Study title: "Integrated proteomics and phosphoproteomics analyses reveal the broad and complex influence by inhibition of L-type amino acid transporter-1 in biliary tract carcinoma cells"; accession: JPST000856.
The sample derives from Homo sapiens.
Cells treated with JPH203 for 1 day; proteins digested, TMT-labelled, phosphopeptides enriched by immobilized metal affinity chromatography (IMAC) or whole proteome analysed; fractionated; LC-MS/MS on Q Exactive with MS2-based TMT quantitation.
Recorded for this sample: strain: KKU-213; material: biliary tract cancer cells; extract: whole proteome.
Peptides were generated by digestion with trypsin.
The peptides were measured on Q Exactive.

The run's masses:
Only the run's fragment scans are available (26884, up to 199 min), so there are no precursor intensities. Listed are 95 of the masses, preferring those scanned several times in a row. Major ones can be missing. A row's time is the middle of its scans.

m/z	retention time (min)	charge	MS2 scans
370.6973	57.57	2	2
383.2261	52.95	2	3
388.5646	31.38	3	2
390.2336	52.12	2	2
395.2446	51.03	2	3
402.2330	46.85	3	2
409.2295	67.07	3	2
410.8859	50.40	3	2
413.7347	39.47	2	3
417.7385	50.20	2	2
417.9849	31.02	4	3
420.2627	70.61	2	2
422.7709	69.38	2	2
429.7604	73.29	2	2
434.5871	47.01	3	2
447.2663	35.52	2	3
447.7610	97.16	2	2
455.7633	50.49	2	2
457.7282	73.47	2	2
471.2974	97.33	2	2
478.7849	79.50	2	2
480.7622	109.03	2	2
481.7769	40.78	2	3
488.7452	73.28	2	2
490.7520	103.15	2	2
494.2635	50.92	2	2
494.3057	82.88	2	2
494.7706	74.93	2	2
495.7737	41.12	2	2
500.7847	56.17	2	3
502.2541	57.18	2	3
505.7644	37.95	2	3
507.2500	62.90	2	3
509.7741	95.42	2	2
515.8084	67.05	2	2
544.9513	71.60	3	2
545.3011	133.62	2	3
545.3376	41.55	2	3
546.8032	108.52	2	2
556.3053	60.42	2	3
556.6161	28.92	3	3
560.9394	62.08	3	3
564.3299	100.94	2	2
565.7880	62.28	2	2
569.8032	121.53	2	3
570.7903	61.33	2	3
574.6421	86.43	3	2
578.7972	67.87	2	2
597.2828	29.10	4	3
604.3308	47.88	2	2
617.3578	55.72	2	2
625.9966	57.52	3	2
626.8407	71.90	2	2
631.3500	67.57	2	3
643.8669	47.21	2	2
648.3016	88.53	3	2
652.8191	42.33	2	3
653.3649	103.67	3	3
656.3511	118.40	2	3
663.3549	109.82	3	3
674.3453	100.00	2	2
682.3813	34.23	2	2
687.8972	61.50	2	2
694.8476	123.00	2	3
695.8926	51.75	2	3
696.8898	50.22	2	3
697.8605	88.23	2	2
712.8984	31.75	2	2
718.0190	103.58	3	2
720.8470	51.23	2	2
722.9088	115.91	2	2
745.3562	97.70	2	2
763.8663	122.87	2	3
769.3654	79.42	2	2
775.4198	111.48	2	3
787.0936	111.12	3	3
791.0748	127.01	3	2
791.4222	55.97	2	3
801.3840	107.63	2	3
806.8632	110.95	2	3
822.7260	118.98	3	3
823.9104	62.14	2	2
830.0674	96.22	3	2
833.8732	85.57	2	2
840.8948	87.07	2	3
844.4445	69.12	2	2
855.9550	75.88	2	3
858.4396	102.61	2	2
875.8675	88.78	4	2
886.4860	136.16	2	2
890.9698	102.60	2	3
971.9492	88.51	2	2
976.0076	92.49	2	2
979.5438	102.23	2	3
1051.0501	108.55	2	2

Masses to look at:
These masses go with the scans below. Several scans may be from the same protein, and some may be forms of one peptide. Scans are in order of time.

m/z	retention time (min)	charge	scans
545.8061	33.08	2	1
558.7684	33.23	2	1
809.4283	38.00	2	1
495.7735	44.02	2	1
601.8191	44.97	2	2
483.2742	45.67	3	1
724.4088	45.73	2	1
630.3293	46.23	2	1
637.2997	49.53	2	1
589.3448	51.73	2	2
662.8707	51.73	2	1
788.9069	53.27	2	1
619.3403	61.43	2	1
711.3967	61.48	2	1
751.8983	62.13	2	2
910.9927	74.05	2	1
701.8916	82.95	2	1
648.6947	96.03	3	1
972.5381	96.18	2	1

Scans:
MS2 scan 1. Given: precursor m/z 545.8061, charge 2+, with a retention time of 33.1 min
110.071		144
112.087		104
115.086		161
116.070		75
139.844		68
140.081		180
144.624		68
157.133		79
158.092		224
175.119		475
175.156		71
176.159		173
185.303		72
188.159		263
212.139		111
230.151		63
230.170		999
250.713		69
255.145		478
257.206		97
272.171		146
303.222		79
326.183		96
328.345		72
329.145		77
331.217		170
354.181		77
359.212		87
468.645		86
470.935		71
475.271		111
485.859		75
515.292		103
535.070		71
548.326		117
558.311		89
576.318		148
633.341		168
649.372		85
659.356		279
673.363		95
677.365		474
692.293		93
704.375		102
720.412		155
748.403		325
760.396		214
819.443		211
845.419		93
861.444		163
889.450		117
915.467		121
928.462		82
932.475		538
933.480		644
Call: (tmt)-TSGTTAAPR [very strong, 99%]
Peaks accounted for: 175.119 (y1), 272.171 (y2), 515.292 (y5), 673.363 (y7), 760.396 (y8), 331.217 (b1), 475.271 (b3), 576.318 (b4), 677.365 (b5), 748.403 (b6), 819.443 (b7), 158.092 (y1-17), 255.145 (y2-17), 326.183 (y3-17), 558.311 (b4-18), 659.356 (b5-18), 303.222 (a1), 548.326 (a4), 649.372 (a5), 720.412 (a6), 112.087 (imm. R-17), 230.170 (intact tag)

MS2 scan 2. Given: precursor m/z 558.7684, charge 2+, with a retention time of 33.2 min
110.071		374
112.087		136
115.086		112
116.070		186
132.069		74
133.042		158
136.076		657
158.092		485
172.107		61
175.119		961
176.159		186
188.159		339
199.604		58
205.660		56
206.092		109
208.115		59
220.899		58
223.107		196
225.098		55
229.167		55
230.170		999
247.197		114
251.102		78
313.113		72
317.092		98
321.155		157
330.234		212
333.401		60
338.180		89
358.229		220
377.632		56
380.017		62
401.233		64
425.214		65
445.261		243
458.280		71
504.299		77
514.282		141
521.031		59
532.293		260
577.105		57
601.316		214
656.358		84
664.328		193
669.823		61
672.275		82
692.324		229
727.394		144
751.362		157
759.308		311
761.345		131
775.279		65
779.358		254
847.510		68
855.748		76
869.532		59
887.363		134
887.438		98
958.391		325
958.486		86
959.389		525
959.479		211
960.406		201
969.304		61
Call: (tmt)-QSSC(cam)SYR [very strong, 99%]
Peaks accounted for: 175.119 (y1), 338.180 (y2), 425.214 (y3), 672.275 (y5), 759.308 (y6), 358.229 (b1), 445.261 (b2), 532.293 (b3), 692.324 (b4), 779.358 (b5), 158.092 (y1-17), 321.155 (y2-17), 514.282 (b3-18), 761.345 (b5-18), 330.234 (a1), 504.299 (a3), 664.328 (a4), 751.362 (a5), 223.107 (int SY-28), 251.102 (int SY), 112.087 (imm. R-17), 133.042 (imm. C(cam)), 136.076 (imm. Y), 230.170 (intact tag)

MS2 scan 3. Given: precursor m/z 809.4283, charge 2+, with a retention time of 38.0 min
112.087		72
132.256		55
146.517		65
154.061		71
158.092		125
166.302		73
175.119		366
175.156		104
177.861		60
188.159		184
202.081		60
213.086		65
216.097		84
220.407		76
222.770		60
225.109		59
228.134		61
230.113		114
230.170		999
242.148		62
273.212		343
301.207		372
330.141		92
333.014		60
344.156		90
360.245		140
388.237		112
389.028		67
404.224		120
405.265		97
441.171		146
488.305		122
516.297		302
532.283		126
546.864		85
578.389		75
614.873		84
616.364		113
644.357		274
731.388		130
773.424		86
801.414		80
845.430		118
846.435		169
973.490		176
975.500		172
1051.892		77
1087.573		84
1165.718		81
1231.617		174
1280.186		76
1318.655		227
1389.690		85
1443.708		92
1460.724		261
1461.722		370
Call: (tmt)-ASQQSNQIQTQR [very strong, 99%]
Peaks accounted for: 175.119 (y1), 404.224 (y3), 532.283 (y4), 773.424 (y6), 301.207 (b1), 388.237 (b2), 516.297 (b3), 644.357 (b4), 731.388 (b5), 845.430 (b6), 973.490 (b7), 158.092 (y1-17), 273.212 (a1), 360.245 (a2), 488.305 (a3), 616.364 (a4), 330.141 (int QSN), 344.156 (int SQQ), 112.087 (imm. R-17), 230.170 (intact tag)

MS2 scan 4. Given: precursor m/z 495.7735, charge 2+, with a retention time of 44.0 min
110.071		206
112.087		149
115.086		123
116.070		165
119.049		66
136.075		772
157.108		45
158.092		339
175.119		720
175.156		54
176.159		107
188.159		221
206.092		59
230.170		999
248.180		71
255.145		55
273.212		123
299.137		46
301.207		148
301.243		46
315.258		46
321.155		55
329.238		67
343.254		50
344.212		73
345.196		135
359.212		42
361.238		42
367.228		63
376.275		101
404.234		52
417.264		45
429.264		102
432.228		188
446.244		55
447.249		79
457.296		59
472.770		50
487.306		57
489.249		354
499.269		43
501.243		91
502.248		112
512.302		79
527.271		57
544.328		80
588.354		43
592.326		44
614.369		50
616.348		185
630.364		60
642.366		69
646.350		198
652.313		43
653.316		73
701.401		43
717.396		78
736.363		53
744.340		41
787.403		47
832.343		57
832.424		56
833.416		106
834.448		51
Call: (tmt)-DSPLSSR [weak, 55%]
Peaks accounted for: 175.119 (y1), 646.350 (y6), 345.196 (b1), 432.228 (b2), 642.366 (b4), 157.108 (y1-18), 158.092 (y1-17), 404.234 (a2), 614.369 (a4), 112.087 (imm. R-17), 230.170 (intact tag)

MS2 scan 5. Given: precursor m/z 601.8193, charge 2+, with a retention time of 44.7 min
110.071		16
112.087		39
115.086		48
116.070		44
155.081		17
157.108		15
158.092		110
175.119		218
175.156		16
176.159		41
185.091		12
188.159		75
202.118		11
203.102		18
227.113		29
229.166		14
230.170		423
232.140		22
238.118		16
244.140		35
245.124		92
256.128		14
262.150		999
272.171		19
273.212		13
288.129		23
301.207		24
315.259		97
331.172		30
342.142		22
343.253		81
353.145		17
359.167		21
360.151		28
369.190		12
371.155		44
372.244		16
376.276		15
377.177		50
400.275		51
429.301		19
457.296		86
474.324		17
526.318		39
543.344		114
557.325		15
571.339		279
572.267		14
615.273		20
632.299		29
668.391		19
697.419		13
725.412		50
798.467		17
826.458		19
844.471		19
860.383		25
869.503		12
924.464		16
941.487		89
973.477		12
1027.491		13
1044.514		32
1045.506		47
Call: (tmt)-LGGNPGTN(deam)SR [very strong, 99%]
Peaks accounted for: 175.119 (y1), 262.150 (y2), 377.177 (y3), 632.299 (y6), 860.383 (y9), 343.253 (b1), 400.275 (b2), 457.296 (b3), 571.339 (b4), 668.391 (b5), 725.412 (b6), 826.458 (b7), 941.487 (b8), 157.108 (y1-18), 158.092 (y1-17), 244.140 (y2-18), 245.124 (y2-17), 359.167 (y3-18), 360.151 (y3-17), 615.273 (y6-17), 924.464 (b8-17), 315.259 (a1), 429.301 (a3), 543.344 (a4), 697.419 (a6), 798.467 (a7), 155.081 (int PG), 238.118 (int PGT-18), 256.128 (int PGT), 371.155 (int PGTN(deam)), 112.087 (imm. R-17), 230.170 (intact tag)

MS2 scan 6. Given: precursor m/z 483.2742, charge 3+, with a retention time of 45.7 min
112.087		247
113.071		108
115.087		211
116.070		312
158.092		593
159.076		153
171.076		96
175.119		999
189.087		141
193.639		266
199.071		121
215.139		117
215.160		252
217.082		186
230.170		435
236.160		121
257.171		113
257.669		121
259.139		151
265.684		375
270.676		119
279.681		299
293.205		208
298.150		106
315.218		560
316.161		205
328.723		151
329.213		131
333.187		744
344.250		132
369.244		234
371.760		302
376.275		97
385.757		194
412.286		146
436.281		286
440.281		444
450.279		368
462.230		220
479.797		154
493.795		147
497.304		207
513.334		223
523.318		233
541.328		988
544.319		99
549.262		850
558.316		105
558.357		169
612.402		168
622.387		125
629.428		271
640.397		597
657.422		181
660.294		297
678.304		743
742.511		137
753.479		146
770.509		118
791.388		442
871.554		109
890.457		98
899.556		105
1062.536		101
Call: (tmt)-RATVLESEGTR [very strong, 99%]
Peaks accounted for: 175.119 (y1), 333.187 (y3), 462.230 (y4), 549.262 (y5), 678.304 (y6), 791.388 (y7), 890.457 (y8), 1062.536 (y10), 193.639 (b1^2), 558.357 (b3), 279.681 (b3^2), 657.422 (b4), 329.213 (b4^2), 770.509 (b5), 385.757 (b5^2), 899.556 (b6), 450.279 (b6^2), 493.795 (b7^2), 558.316 (b8^2), 158.092 (y1-17), 259.139 (y2-17), 316.161 (y3-17), 660.294 (y6-18), 440.281 (b2-17), 541.328 (b3-17), 270.676 (b3-18^2), 640.397 (b4-17), 753.479 (b5-17), 629.428 (a4), 742.511 (a5), 871.554 (a6), 159.076 (int GT), 189.087 (int ES-28), 199.071 (int ES-18), 217.082 (int ES), 112.087 (imm. R-17), 230.170 (intact tag)

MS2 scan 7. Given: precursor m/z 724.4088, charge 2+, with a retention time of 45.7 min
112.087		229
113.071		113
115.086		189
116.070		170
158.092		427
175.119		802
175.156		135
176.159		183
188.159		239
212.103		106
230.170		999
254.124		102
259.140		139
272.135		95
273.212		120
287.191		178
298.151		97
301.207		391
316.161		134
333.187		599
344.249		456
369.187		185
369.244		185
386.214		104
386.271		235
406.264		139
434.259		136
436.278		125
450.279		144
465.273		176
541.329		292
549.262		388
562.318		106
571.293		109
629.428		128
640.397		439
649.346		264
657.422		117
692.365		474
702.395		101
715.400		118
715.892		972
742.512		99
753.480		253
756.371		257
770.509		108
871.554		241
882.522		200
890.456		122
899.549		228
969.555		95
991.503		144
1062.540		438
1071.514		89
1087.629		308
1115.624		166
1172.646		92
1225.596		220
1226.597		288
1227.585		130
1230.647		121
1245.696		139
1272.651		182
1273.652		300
Same neutral mass as scan 6, in a different charge state and at about the same time. The peaks in common include scan 6's b5, b6, b6^2, y1, y3, y5, y8 and y10.
Call: (tmt)-RATVLESEGTR [very strong, 99%]
Peaks accounted for: 175.119 (y1), 333.187 (y3), 549.262 (y5), 890.456 (y8), 991.503 (y9), 1062.540 (y10), 386.271 (b1), 657.422 (b4), 770.509 (b5), 899.549 (b6), 450.279 (b6^2), 1115.624 (b8), 1172.646 (b9), 158.092 (y1-17), 259.140 (y2-17), 316.161 (y3-17), 541.329 (b3-17), 640.397 (b4-17), 753.480 (b5-17), 882.522 (b6-17), 969.555 (b7-17), 629.428 (a4), 742.512 (a5), 871.554 (a6), 1087.629 (a8), 715.400 (parent-18^2), 715.892 (parent-17^2), 112.087 (imm. R-17), 230.170 (intact tag)

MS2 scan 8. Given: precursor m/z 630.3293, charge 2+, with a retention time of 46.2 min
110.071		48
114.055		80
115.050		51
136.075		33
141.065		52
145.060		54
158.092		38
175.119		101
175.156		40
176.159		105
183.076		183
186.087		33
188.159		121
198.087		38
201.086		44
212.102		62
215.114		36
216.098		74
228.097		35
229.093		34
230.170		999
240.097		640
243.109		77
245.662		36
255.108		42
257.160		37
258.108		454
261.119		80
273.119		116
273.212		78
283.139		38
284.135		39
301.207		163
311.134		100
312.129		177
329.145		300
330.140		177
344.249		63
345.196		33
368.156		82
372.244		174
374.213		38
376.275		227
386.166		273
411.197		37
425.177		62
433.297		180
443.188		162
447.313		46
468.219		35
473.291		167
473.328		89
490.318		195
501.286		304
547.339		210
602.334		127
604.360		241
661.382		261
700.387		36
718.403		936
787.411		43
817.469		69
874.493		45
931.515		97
Call: (ac)-ASGAGGVGGGGGGK(tmt) [very strong, 99%]
Peaks accounted for: 376.275 (y1), 433.297 (y2), 490.318 (y3), 547.339 (y4), 604.360 (y5), 661.382 (y6), 718.403 (y7), 817.469 (y8), 874.493 (y9), 931.515 (y10), 114.055 (b1), 201.086 (b2), 258.108 (b3), 329.145 (b4), 386.166 (b5), 443.188 (b6), 473.291 (y3-17), 183.076 (b2-18), 240.097 (b3-18), 311.134 (b4-18), 368.156 (b5-18), 425.177 (b6-18), 115.050 (int GG), 145.060 (int SG), 186.087 (int GAG), 198.087 (int SGA-18), 216.098 (int SGA), 229.093 (int GGGG), 243.109 (int GAGG), 273.119 (int SGAG), 230.170 (intact tag)

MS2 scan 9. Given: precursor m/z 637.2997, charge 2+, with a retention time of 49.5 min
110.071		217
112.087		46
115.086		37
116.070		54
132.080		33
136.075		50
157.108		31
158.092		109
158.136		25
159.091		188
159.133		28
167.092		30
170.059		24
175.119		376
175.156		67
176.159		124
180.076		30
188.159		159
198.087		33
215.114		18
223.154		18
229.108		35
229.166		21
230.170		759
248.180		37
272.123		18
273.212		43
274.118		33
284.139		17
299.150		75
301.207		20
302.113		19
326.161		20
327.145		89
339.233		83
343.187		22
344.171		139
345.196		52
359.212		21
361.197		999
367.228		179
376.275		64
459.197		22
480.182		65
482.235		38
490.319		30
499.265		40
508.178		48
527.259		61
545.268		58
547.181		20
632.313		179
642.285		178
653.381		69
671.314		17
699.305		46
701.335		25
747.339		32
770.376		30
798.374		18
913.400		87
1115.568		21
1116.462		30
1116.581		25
Call: (tmt)-HC(cam)N(deam)GVDWR [very strong, 99%]
Peaks accounted for: 175.119 (y1), 361.197 (y2), 632.313 (y5), 747.339 (y6), 367.228 (b1), 527.259 (b2), 642.285 (b3), 699.305 (b4), 798.374 (b5), 913.400 (b6), 157.108 (y1-18), 158.092 (y1-17), 343.187 (y2-18), 344.171 (y2-17), 459.197 (y3-17), 339.233 (a1), 499.265 (a2), 671.314 (a4), 770.376 (a5), 272.123 (int N(deam)GV), 274.118 (int DW-28), 302.113 (int DW), 110.071 (imm. H), 112.087 (imm. R-17), 159.091 (imm. W), 230.170 (intact tag)

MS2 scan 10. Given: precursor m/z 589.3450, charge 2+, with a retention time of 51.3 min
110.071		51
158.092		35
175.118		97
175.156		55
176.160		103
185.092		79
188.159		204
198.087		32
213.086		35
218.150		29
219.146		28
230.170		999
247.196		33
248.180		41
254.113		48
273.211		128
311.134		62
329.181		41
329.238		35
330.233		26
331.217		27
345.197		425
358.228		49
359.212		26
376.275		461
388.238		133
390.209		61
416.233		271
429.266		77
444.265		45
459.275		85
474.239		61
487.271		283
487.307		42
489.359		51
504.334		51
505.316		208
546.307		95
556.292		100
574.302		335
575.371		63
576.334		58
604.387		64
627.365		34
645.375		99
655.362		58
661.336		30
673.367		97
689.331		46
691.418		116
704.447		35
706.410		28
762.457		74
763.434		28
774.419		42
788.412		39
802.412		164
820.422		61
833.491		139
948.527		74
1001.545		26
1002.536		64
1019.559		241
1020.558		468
Call: (tmt)-DAASVEK(tmt) [very strong, 99%]
Peaks accounted for: 376.275 (y1), 505.316 (y2), 604.387 (y3), 691.418 (y4), 762.457 (y5), 833.491 (y6), 345.197 (b1), 416.233 (b2), 487.271 (b3), 574.302 (b4), 673.367 (b5), 802.412 (b6), 487.307 (y2-18), 556.292 (b4-18), 655.362 (b5-18), 388.238 (a2), 459.275 (a3), 546.307 (a4), 645.375 (a5), 774.419 (a6), 329.181 (int AASV), 230.170 (intact tag)

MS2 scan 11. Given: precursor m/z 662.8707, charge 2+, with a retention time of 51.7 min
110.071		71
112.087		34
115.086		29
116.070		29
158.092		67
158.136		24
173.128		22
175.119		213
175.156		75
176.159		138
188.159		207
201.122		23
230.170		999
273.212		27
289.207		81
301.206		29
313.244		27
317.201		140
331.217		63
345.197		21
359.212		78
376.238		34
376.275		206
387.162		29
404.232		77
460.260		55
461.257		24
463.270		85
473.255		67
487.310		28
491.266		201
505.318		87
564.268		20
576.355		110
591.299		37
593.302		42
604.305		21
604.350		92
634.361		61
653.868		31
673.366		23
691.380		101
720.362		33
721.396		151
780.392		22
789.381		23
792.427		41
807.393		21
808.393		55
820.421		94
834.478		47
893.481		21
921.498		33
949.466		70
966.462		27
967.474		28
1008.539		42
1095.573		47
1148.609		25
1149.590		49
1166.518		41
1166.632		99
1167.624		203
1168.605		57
Call: (tmt)-SSSISEEK(tmt) [very strong, 99%]
Peaks accounted for: 376.275 (y1), 505.318 (y2), 634.361 (y3), 721.396 (y4), 834.478 (y5), 921.498 (y6), 461.257 (y6^2), 1008.539 (y7), 317.201 (b1), 404.232 (b2), 491.266 (b3), 604.350 (b4), 691.380 (b5), 820.421 (b6), 949.466 (b7), 487.310 (y2-18), 473.255 (b3-18), 673.366 (b5-18), 289.207 (a1), 376.238 (a2), 463.270 (a3), 576.355 (a4), 792.427 (a6), 653.868 (parent-18^2), 230.170 (intact tag)

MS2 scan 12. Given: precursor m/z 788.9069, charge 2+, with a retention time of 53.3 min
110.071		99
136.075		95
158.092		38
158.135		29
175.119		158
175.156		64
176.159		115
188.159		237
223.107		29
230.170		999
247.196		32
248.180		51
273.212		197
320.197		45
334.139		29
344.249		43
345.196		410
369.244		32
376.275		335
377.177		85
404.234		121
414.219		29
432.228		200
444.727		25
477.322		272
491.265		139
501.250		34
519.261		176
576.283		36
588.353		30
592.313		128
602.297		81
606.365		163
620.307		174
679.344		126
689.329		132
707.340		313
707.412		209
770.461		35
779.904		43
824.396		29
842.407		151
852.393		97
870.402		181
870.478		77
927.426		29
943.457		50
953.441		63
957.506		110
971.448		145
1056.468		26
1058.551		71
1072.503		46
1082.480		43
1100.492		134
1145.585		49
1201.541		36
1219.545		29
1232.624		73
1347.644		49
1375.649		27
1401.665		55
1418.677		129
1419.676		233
Call: (tmt)-DSSTSYTETK(tmt) [very strong, 99%]
Peaks accounted for: 376.275 (y1), 477.322 (y2), 606.365 (y3), 707.412 (y4), 870.478 (y5), 957.506 (y6), 1058.551 (y7), 1145.585 (y8), 1232.624 (y9), 345.196 (b1), 432.228 (b2), 519.261 (b3), 620.307 (b4), 707.340 (b5), 870.402 (b6), 971.448 (b7), 1100.492 (b8), 1201.541 (b9), 588.353 (y3-18), 414.219 (b2-18), 501.250 (b3-18), 602.297 (b4-18), 689.329 (b5-18), 852.393 (b6-18), 953.441 (b7-18), 1082.480 (b8-18), 404.234 (a2), 491.265 (a3), 592.313 (a4), 679.344 (a5), 842.407 (a6), 943.457 (a7), 1072.503 (a8), 779.904 (parent-18^2), 136.075 (imm. Y), 230.170 (intact tag)

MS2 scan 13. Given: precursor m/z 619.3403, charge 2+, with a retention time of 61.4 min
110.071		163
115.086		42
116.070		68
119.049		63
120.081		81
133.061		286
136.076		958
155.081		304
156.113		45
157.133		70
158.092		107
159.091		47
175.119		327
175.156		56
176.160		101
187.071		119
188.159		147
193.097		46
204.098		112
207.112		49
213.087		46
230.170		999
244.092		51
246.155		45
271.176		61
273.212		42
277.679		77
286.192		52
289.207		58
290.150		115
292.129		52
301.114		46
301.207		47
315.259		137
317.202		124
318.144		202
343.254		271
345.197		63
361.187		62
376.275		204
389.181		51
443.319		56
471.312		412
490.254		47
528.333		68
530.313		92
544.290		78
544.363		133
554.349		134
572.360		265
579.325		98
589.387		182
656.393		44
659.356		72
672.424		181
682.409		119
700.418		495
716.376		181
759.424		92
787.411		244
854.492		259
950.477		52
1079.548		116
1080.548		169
Call: (tmt)-SVNEGAYIR [very strong, 99%]
Peaks accounted for: 175.119 (y1), 579.325 (y5), 317.202 (b1), 530.313 (b3), 659.356 (b4), 716.376 (b5), 787.411 (b6), 950.477 (b7), 158.092 (y1-17), 271.176 (y2-17), 289.207 (a1), 759.424 (a6), 292.129 (int GAY), 301.114 (int NEG), 136.076 (imm. Y), 230.170 (intact tag)

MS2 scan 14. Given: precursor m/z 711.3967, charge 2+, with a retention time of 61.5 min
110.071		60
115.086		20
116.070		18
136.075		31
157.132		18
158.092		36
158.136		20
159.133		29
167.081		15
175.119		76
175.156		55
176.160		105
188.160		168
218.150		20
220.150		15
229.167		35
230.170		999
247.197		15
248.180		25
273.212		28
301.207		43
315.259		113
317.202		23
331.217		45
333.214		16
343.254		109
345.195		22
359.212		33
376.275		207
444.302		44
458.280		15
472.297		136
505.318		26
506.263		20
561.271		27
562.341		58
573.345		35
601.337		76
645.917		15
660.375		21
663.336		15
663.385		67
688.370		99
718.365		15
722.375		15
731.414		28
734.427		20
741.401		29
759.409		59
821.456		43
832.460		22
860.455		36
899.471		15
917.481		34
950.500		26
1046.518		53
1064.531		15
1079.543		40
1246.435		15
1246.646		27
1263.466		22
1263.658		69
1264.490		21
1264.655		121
Call: (tmt)-LEESATGEK(tmt) [very strong, 99%]
Peaks accounted for: 376.275 (y1), 505.318 (y2), 562.341 (y3), 663.385 (y4), 734.427 (y5), 821.456 (y6), 950.500 (y7), 1079.543 (y8), 343.254 (b1), 472.297 (b2), 601.337 (b3), 688.370 (b4), 759.409 (b5), 860.455 (b6), 917.481 (b7), 1046.518 (b8), 741.401 (b5-18), 899.471 (b7-18), 315.259 (a1), 444.302 (a2), 573.345 (a3), 660.375 (a4), 731.414 (a5), 832.460 (a6), 230.170 (intact tag)

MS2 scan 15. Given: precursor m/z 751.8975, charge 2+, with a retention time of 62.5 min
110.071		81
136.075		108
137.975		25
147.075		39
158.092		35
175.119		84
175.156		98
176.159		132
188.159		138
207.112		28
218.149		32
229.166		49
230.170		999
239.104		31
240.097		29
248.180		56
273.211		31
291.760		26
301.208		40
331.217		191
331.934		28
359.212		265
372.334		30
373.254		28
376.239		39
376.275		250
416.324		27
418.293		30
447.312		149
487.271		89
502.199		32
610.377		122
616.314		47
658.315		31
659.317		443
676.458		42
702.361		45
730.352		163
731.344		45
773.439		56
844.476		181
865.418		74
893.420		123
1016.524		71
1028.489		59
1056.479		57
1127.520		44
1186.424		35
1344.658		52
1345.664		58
Call: (tmt)-EQGN(deam)AYYAK(tmt) [very strong, 99%]
Peaks accounted for: 376.275 (y1), 447.312 (y2), 610.377 (y3), 773.439 (y4), 844.476 (y5), 1016.524 (y7), 359.212 (b1), 487.271 (b2), 659.317 (b4), 730.352 (b5), 893.420 (b6), 1056.479 (b7), 1127.520 (b8), 331.217 (a1), 702.361 (a5), 1028.489 (a7), 136.075 (imm. Y), 230.170 (intact tag)

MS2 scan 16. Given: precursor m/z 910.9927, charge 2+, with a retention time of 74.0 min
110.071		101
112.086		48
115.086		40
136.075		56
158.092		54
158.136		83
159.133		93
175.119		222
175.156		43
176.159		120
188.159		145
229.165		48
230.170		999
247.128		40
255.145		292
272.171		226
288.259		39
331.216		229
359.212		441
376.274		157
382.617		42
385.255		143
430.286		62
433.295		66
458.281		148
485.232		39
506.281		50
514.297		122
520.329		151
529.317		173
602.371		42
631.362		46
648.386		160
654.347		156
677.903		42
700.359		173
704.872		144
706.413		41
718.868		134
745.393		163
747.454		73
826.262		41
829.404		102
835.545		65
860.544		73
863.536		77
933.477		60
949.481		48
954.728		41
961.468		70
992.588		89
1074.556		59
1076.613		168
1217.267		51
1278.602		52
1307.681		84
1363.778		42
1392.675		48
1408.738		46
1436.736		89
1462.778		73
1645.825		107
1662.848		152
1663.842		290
Call: (tmt)-EFK(tmt)EEGEEIPR [very strong, 99%]
Peaks accounted for: 175.119 (y1), 272.171 (y2), 385.255 (y3), 514.297 (y4), 700.359 (y6), 829.404 (y7), 1462.778 (y10), 359.212 (b1), 506.281 (b2), 863.536 (b3), 992.588 (b4), 1307.681 (b7), 654.347 (b7^2), 1436.736 (b8), 718.868 (b8^2), 158.092 (y1-17), 255.145 (y2-17), 331.216 (a1), 835.545 (a3), 1408.738 (a8), 112.086 (imm. R-17), 230.170 (intact tag)

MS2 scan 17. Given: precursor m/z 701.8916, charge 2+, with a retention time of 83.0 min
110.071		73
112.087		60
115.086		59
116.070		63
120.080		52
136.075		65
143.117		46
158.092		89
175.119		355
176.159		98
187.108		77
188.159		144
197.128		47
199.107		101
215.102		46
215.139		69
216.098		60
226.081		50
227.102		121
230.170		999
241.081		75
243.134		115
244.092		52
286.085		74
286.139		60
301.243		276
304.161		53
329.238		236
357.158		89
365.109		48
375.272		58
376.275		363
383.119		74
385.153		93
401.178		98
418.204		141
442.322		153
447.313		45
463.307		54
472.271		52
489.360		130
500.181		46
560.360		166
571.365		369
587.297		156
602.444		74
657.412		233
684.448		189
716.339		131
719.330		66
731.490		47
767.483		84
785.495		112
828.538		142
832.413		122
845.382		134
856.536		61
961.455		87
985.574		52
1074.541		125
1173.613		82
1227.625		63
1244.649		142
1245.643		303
Call: (tmt)-VLELTAENER [very strong, 99%]
Peaks accounted for: 175.119 (y1), 304.161 (y2), 418.204 (y3), 719.330 (y6), 832.413 (y7), 961.455 (y8), 1074.541 (y9), 329.238 (b1), 442.322 (b2), 571.365 (b3), 684.448 (b4), 785.495 (b5), 856.536 (b6), 985.574 (b7), 158.092 (y1-17), 401.178 (y3-17), 767.483 (b5-18), 301.243 (a1), 828.538 (a6), 112.087 (imm. R-17), 230.170 (intact tag)

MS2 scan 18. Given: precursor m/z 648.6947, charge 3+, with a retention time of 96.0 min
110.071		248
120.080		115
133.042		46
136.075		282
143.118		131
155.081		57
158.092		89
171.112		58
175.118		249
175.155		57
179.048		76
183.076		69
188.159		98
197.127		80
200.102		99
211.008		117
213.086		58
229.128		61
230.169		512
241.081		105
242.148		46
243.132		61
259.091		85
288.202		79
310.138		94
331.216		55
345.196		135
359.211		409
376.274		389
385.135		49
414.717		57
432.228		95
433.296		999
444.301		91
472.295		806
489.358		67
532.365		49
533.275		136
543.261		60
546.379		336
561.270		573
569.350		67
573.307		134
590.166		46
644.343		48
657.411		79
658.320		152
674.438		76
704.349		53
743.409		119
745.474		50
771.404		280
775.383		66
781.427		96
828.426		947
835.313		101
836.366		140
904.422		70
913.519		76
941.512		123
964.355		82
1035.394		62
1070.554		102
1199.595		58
Call: (tmt)-DSEPLGIEEAQIGK(tmt) [very strong, 99%]
Peaks accounted for: 376.274 (y1), 433.296 (y2), 546.379 (y3), 674.438 (y4), 745.474 (y5), 345.196 (b1), 432.228 (b2), 561.270 (b3), 658.320 (b4), 771.404 (b5), 828.426 (b6), 941.512 (b7), 1070.554 (b8), 1199.595 (b9), 657.411 (y4-17), 543.261 (b3-18), 533.275 (a3), 743.409 (a5), 913.519 (a7), 143.118 (int LG-28), 171.112 (int LG), 200.102 (int AQ), 241.081 (int EE-18), 242.148 (int QI), 243.132 (int IE), 259.091 (int EE), 230.169 (intact tag)

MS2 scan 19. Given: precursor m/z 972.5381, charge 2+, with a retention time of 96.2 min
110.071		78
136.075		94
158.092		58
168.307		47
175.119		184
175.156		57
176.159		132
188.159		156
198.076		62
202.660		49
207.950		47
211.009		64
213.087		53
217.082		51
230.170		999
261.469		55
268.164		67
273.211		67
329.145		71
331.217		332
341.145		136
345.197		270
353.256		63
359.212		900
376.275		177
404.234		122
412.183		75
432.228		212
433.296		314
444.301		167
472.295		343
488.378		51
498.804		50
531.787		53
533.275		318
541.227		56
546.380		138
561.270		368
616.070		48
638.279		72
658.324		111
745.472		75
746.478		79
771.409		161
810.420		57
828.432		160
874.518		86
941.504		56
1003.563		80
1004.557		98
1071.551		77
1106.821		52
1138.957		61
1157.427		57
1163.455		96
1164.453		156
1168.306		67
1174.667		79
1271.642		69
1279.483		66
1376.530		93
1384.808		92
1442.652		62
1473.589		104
The same neutral mass as scan 18, at another charge and at about the same time. The peaks in common include that scan's b4, b5, b6, b7, y1, y2, y3 and y5.
Call: (tmt)-DSEPLGIEEAQIGK(tmt) [very strong, 99%]
Peaks accounted for: 376.275 (y1), 433.296 (y2), 546.380 (y3), 745.472 (y5), 874.518 (y6), 1003.563 (y7), 345.197 (b1), 432.228 (b2), 561.270 (b3), 658.324 (b4), 771.409 (b5), 828.432 (b6), 941.504 (b7), 810.420 (b6-18), 404.234 (a2), 533.275 (a3), 268.164 (int PLG), 329.145 (int EAQ), 230.170 (intact tag)

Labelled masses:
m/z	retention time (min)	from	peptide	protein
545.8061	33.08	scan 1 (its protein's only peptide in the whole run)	(tmt)-TSGTTAAPR	ELF4 (rests on one peptide)
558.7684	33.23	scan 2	(tmt)-QSSC(cam)SYR	ERLEC1
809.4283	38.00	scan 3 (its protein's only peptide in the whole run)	(tmt)-ASQQSNQIQTQR	CTDSPL2 (rests on one peptide)
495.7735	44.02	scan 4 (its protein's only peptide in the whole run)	(tmt)-DSPLSSR (uncertain)	HSPB8, if the peptide is right (rests on one peptide)
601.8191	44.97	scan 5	(tmt)-LGGNPGTN(deam)SR	SMARCE1
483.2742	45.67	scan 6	(tmt)-RATVLESEGTR	STOML2
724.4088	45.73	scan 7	(tmt)-RATVLESEGTR	STOML2
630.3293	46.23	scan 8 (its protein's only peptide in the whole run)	(ac)-ASGAGGVGGGGGGK(tmt)	NUP153 (rests on one peptide)
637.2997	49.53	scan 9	(tmt)-HC(cam)N(deam)GVDWR	EIF3D
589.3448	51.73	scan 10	(tmt)-DAASVEK(tmt)	HNRNPAB
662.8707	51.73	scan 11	(tmt)-SSSISEEK(tmt)	ACIN1
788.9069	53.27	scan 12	(tmt)-DSSTSYTETK(tmt)	ACIN1
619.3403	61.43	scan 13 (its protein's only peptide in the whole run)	(tmt)-SVNEGAYIR	ZBTB11 (rests on one peptide)
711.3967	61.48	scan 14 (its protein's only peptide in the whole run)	(tmt)-LEESATGEK(tmt)	RLF (rests on one peptide)
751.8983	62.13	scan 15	(tmt)-EQGN(deam)AYYAK(tmt)	DNAJC7
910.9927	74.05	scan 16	(tmt)-EFK(tmt)EEGEEIPR	ACIN1
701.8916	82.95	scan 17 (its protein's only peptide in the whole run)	(tmt)-VLELTAENER	CEBPB (rests on one peptide)
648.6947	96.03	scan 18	(tmt)-DSEPLGIEEAQIGK(tmt)	POLR1A
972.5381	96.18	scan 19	(tmt)-DSEPLGIEEAQIGK(tmt)	POLR1A

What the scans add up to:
- Scans 11, 12 and 16: 3 peptides of Apoptotic chromatin condensation inducer in the nucleus (ACIN1, Q9UKV3). These scans cover residues 206-213, 303-313 and 663-672 of its 1341 residues.